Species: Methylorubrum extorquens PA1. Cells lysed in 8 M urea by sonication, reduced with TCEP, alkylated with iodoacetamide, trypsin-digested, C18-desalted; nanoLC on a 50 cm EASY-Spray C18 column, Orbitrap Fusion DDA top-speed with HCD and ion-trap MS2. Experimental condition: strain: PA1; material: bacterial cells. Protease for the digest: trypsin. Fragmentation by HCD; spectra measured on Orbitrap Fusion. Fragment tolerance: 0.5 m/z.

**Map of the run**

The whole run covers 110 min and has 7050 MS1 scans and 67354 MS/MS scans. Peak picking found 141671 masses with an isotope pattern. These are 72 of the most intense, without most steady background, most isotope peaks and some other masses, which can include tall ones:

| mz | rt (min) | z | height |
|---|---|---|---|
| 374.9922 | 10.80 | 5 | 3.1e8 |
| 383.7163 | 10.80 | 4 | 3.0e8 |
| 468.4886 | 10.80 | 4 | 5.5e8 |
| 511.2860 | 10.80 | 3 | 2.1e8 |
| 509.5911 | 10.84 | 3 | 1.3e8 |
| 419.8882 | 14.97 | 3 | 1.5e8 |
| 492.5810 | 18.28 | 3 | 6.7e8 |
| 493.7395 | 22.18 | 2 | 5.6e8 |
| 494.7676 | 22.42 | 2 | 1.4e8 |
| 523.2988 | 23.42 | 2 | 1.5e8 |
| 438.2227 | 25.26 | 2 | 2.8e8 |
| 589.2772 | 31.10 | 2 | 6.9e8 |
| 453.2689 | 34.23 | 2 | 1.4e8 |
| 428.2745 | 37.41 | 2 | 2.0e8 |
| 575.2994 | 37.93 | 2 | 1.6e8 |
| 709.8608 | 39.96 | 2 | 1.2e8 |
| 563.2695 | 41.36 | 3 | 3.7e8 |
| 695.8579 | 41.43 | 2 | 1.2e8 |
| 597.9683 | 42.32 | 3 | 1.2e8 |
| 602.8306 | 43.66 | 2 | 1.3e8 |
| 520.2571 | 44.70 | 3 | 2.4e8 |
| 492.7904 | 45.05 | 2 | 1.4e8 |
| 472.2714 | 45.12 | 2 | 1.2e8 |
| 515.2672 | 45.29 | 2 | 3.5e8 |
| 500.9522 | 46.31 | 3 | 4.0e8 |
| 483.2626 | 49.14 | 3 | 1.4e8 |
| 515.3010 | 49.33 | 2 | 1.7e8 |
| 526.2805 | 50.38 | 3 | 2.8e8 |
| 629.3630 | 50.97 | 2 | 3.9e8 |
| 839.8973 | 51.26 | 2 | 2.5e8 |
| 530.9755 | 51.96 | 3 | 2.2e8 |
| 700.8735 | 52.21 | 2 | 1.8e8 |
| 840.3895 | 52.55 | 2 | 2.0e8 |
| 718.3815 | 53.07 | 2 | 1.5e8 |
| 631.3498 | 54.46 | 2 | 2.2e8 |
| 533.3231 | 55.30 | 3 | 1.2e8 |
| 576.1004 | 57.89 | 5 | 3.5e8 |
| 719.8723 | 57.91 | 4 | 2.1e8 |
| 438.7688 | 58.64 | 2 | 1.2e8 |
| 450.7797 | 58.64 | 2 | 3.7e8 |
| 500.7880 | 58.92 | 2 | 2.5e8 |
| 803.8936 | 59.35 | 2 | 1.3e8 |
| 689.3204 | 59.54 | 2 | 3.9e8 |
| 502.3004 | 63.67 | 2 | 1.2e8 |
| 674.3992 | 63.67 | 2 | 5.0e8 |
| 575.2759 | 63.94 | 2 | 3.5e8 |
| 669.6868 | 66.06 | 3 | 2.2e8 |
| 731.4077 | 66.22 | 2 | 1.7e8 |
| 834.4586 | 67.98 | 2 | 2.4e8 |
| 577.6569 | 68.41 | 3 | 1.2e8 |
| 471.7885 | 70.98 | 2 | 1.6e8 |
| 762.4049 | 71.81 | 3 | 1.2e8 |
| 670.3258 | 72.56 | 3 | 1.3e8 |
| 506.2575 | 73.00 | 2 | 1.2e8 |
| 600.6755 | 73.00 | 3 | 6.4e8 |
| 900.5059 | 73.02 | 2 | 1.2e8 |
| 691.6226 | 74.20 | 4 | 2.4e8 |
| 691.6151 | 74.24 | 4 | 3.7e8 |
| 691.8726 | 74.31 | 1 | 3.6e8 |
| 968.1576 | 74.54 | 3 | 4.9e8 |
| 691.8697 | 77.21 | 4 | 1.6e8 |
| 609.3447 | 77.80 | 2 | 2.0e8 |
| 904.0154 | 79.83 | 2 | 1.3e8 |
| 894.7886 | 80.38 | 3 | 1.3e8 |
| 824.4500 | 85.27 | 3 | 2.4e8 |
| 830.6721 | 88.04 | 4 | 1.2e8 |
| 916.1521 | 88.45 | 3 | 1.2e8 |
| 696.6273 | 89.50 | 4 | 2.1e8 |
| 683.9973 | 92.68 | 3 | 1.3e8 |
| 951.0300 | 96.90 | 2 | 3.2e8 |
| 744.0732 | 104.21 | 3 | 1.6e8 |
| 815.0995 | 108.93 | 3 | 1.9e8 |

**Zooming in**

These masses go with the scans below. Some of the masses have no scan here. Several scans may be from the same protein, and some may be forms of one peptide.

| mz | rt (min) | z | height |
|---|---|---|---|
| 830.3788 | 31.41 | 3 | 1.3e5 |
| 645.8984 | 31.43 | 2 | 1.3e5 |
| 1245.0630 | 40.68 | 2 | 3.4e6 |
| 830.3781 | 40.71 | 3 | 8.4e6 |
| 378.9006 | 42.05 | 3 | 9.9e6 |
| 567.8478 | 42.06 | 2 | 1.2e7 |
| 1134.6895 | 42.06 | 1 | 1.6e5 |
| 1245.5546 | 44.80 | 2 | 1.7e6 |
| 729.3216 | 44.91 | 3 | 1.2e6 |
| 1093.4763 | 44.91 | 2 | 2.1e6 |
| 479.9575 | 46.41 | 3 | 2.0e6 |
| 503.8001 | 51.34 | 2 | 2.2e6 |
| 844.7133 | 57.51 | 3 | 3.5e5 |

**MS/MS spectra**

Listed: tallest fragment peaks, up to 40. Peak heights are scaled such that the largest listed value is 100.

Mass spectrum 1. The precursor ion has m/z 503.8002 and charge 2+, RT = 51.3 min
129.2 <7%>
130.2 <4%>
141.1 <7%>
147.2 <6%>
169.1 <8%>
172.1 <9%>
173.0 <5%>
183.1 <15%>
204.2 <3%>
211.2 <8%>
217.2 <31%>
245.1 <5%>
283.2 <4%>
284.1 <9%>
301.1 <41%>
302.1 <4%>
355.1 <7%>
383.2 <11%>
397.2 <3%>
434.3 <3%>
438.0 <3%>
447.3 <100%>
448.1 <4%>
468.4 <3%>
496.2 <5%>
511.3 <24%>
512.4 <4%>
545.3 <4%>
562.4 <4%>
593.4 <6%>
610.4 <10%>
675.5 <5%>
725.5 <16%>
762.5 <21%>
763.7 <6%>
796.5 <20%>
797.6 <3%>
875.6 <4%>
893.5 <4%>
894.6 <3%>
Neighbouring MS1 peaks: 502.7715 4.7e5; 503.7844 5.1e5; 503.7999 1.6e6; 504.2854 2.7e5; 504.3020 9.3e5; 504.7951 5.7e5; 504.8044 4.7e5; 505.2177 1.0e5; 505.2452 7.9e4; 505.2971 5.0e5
Fragment assignments: y1 147.2, a2 183.1, y2 204.2, b2 211.2, y3-18 283.2, y3-17 284.1, y3 301.1, y9^2 447.3, a5 468.4, b5 496.2, y5 511.3, y5 M+1 512.4, y6 610.4, y7 725.5, y8 796.5, y8 M+1 797.6, y9-18 875.6, y9 893.5
Putative peptide: LPADVPLPGK
Conf.: 99%
From: Large ribosomal subunit protein uL3 (rplC, A9W4Q1, Methylorubrum extorquens)

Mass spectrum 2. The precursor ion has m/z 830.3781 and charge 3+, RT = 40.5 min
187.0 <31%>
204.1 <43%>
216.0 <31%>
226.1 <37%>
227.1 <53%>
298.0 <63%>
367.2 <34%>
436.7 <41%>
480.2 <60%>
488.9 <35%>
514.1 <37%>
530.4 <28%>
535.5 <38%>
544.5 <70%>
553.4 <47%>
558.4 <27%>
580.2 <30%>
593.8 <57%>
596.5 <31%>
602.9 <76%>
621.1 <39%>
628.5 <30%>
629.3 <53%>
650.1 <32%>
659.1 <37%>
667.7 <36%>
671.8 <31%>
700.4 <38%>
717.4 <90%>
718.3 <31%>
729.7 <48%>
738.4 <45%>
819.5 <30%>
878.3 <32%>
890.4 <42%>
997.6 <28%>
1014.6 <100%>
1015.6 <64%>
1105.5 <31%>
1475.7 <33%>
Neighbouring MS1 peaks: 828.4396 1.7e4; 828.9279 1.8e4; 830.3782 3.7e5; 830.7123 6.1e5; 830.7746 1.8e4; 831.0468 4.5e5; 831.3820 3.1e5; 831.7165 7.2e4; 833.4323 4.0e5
Fragment assignments: y2 204.1, b4-17 530.4, b11^2 553.4, b12^2 602.9, b13^2 667.7, y7 717.4, y7 M+1 718.3, b15^2 738.4, b8 819.5, b9 890.4, y10-17 997.6, y10 or b21^2 1014.6, b11 1105.5, b15 1475.7
Putative peptide: FRENGSAGASQVEAAPEAPASEENA
Conf.: 90%
From: Large ribosomal subunit protein uL3 (rplC, A9W4Q1, Methylorubrum extorquens)

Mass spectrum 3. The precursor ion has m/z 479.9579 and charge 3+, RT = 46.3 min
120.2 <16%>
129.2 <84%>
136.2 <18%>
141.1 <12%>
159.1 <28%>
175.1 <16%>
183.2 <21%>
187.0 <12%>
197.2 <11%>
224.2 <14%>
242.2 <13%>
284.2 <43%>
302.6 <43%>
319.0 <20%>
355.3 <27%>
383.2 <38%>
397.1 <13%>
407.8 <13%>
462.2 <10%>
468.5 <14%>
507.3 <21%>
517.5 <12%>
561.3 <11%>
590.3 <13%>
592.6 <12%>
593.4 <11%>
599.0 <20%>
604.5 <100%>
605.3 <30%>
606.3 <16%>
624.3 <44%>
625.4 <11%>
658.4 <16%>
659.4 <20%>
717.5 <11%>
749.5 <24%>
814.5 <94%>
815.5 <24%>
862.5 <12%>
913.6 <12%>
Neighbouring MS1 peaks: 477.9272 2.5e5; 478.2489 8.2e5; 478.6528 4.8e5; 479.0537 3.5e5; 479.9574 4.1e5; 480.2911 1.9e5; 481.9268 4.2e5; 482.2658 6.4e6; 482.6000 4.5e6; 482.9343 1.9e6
Fragment assignments: immonium F 120.2, y1 175.1, b2-18 224.2, b2 242.2, y5^2 302.6, y7^2 407.8, y4 507.3, y11^2 599.0, y5 604.5, y5 M+1 605.3, b6 624.3, b6 M+1 625.4, y6 717.5, y7 814.5, y7 M+1 815.5, y8 913.6
Putative peptide: KLPADVPLPGKFR
Conf.: 99%
From: Large ribosomal subunit protein uL3 (rplC, A9W4Q1, Methylorubrum extorquens)

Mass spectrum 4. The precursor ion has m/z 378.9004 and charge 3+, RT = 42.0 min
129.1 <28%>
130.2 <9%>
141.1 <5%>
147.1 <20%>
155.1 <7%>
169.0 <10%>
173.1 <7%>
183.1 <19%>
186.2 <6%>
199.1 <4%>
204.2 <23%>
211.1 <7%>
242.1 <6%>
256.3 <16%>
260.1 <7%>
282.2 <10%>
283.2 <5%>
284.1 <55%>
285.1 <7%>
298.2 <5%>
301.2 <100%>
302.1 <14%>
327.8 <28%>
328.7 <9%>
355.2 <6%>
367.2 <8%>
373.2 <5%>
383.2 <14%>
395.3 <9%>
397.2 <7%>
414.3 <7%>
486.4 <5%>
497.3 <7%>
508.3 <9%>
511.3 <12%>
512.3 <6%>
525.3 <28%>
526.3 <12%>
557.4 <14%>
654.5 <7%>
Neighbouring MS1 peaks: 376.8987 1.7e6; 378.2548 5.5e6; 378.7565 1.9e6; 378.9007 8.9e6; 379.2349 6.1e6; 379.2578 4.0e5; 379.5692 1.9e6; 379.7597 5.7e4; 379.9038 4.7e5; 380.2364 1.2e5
Compared with scan 1, this peptide measures about 128.09 Da heavier. The peaks in common include that scan's y1, y2, y3 and y5.
Fragment assignments: y1-18 129.1, y1 147.1, y2 204.2, b2 242.1, y5^2 256.3, y3-17 284.1, y3 301.2, y4 414.3, b5-17 508.3, y5 511.3, b5 525.3, b5 M+1 526.3
Putative peptide: KLPADVPLPGK
Conf.: 99%
From: Large ribosomal subunit protein uL3 (rplC, A9W4Q1, Methylorubrum extorquens)

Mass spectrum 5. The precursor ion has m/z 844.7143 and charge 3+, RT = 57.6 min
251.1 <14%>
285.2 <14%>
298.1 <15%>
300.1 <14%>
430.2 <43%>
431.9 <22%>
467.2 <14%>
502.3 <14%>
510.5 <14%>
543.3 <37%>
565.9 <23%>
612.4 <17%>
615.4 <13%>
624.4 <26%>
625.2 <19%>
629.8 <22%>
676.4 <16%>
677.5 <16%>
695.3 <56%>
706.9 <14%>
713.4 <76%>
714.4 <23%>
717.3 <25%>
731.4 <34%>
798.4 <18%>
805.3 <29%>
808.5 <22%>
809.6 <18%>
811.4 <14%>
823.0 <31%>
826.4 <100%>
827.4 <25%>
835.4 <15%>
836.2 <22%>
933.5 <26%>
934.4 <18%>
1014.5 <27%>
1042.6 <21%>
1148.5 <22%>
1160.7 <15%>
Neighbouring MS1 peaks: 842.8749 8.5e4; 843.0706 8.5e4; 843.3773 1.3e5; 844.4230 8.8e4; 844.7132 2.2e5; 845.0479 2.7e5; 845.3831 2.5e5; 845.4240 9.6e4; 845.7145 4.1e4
Fragment assignments: b8^2 431.9, b9^2 467.2, b12-18^2 615.4, b12^2 624.4, y7 717.3, b7 805.3, b16^2 808.5, b9 933.5, b9 M+1 934.4, y10 1014.5, b11 1148.5
Putative peptide: [Carbamyl]-FRENGSAGASQVEAAPEAPASEENA
Conf.: 35%
From: Large ribosomal subunit protein uL3 (rplC, A9W4Q1, Methylorubrum extorquens), if the peptide is right

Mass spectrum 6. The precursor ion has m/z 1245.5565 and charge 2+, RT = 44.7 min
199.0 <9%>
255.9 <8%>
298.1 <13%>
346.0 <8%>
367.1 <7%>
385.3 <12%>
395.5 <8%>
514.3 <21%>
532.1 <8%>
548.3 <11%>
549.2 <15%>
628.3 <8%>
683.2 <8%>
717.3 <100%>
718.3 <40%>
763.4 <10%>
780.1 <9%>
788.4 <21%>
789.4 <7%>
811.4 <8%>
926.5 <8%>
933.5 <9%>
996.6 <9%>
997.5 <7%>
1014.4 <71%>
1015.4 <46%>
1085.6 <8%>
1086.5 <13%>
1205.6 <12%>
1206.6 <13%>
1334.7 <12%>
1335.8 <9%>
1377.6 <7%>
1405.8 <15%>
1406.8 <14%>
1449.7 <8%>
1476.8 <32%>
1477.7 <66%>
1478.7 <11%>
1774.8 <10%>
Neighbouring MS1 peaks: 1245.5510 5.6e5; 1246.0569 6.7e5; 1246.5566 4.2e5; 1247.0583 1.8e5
Fragment assignments: y5-17 532.1, b4 548.3, y5 549.2, y7 717.3, y7 M+1 718.3, b7 763.4, y8 788.4, y8 M+1 789.4, y10 1014.4, y10 M+1 1015.4, y11 1085.6, b12 1205.6, b13 1334.7, b13 M+1 1335.8, a14 1377.6, b14 1405.8, b14 M+1 1406.8, b15 1476.8
Putative peptide: FREN[Deamidated]GSAGASQVEAAPEAPASEENA
Conf.: 75%
Other contenders: FR[Deamidated]ENGSAGASQVEAAPEAPASEENA, probability 10%
Localization is not certain.
From: Large ribosomal subunit protein uL3 (rplC, A9W4Q1, Methylorubrum extorquens)

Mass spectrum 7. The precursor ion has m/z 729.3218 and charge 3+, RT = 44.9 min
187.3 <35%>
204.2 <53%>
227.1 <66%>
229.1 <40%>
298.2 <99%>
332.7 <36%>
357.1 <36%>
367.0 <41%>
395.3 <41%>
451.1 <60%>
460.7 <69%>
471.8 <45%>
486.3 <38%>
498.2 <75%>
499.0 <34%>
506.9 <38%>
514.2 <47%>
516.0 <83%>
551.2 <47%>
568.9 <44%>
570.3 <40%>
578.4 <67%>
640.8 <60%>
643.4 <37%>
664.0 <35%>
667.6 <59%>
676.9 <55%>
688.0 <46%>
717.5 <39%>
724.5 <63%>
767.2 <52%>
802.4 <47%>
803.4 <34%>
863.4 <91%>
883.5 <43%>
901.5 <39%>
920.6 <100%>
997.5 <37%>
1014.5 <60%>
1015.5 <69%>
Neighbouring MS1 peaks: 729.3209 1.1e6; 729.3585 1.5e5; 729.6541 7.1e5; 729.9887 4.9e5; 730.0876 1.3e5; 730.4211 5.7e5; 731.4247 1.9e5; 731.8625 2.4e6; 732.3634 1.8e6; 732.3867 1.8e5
Against scan 2, the neutral mass is about 303.17 Da lighter. Shared peaks include scan 2's y2 and y7. Moved by the same mass, divided by the ion's charge: that scan's b11 to 802.4 (b9 here), b13^2 to 516.0 (b11^2 here).
Fragment assignments: y2 204.2, b11^2 516.0, b12^2 551.2, y7 717.5, b9 802.4, b10 901.5, y10 1014.5
Putative peptide: ENGSAGASQVEAAPEAPASEENA
Conf.: 90%
From: Large ribosomal subunit protein uL3 (rplC, A9W4Q1, Methylorubrum extorquens)

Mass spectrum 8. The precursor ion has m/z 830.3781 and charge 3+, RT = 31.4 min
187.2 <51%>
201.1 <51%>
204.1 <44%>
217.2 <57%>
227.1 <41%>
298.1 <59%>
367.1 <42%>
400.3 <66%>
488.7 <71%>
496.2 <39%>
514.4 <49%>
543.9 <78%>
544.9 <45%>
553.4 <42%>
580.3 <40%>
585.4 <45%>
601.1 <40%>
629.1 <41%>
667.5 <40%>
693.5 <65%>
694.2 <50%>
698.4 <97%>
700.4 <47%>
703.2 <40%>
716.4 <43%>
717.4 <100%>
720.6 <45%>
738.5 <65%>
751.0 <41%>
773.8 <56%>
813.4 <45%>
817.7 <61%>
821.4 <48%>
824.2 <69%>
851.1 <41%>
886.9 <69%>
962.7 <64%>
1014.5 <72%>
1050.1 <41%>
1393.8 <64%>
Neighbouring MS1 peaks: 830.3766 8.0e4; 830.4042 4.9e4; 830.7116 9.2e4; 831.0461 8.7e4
Same precursor as scan 2, but 9 min earlier. The peaks in common include that scan's b11^2, b13^2, b15^2, y2 and y7.
Fragment assignments: y2 204.1, b3^2 217.2, b11^2 553.4, b13^2 667.5, b14^2 703.2, y7 717.4, b15^2 738.5, b18^2 886.9, y10 1014.5
Putative peptide: FRENGSAGASQVEAAPEAPASEENA
Conf.: 90%
From: Large ribosomal subunit protein uL3 (rplC, A9W4Q1, Methylorubrum extorquens)

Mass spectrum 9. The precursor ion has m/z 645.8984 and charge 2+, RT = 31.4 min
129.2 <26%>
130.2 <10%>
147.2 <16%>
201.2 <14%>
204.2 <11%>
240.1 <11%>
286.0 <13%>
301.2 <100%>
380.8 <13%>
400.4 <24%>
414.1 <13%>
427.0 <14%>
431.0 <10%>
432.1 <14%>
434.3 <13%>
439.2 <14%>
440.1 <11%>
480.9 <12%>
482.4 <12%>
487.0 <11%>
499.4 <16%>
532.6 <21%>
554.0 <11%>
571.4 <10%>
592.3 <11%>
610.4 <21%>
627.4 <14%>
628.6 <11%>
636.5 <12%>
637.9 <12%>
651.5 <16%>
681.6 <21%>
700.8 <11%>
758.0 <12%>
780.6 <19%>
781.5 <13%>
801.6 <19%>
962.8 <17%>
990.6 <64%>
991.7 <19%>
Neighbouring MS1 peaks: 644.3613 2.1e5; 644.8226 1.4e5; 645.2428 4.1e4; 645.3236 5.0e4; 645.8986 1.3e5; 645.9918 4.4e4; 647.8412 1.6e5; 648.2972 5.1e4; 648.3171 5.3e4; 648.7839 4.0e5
Compared with scan 4, this peptide measures about 156.10 Da heavier. Recurring here: scan 4's y1, y2 and y3.
Fragment assignments: a1 or y1-18 129.2, y1 147.2, y2 204.2, y3 301.2, y6 610.4, b7 780.6, b9 990.6, b9 M+1 991.7
Putative peptide: RKLPADVPLPGK
Conf.: 98%
From: Large ribosomal subunit protein uL3 (rplC, A9W4Q1, Methylorubrum extorquens)

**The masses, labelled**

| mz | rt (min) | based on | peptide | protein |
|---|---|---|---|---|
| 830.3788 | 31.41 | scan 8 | FRENGSAGASQVEAAPEAPASEENA | rplC |
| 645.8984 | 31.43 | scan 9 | RKLPADVPLPGK | rplC |
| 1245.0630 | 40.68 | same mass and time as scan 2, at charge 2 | FRENGSAGASQVEAAPEAPASEENA | rplC |
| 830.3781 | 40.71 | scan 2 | FRENGSAGASQVEAAPEAPASEENA | rplC |
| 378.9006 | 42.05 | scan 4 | KLPADVPLPGK | rplC |
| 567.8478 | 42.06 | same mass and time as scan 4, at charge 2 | KLPADVPLPGK | rplC |
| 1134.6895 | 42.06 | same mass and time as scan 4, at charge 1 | KLPADVPLPGK | rplC |
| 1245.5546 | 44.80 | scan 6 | FREN[Deamidated]GSAGASQVEAAPEAPASEENA (site uncertain) | rplC |
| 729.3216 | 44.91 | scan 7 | ENGSAGASQVEAAPEAPASEENA | rplC |
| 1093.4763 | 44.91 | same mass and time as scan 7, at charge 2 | ENGSAGASQVEAAPEAPASEENA | rplC |
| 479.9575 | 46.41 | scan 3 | KLPADVPLPGKFR | rplC |
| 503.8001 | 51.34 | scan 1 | LPADVPLPGK | rplC |
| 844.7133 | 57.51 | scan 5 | [Carbamyl]-FRENGSAGASQVEAAPEAPASEENA (only a guess) | rplC, if the peptide is right |

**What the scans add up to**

- Scans 1, 2, 3, 4, 6, 7, 8 and 9: 6 peptides of Large ribosomal subunit protein uL3 (rplC, A9W4Q1, Methylorubrum extorquens). These scans cover residues 210-246 of its 246 residues. Scan 5 may belong here too.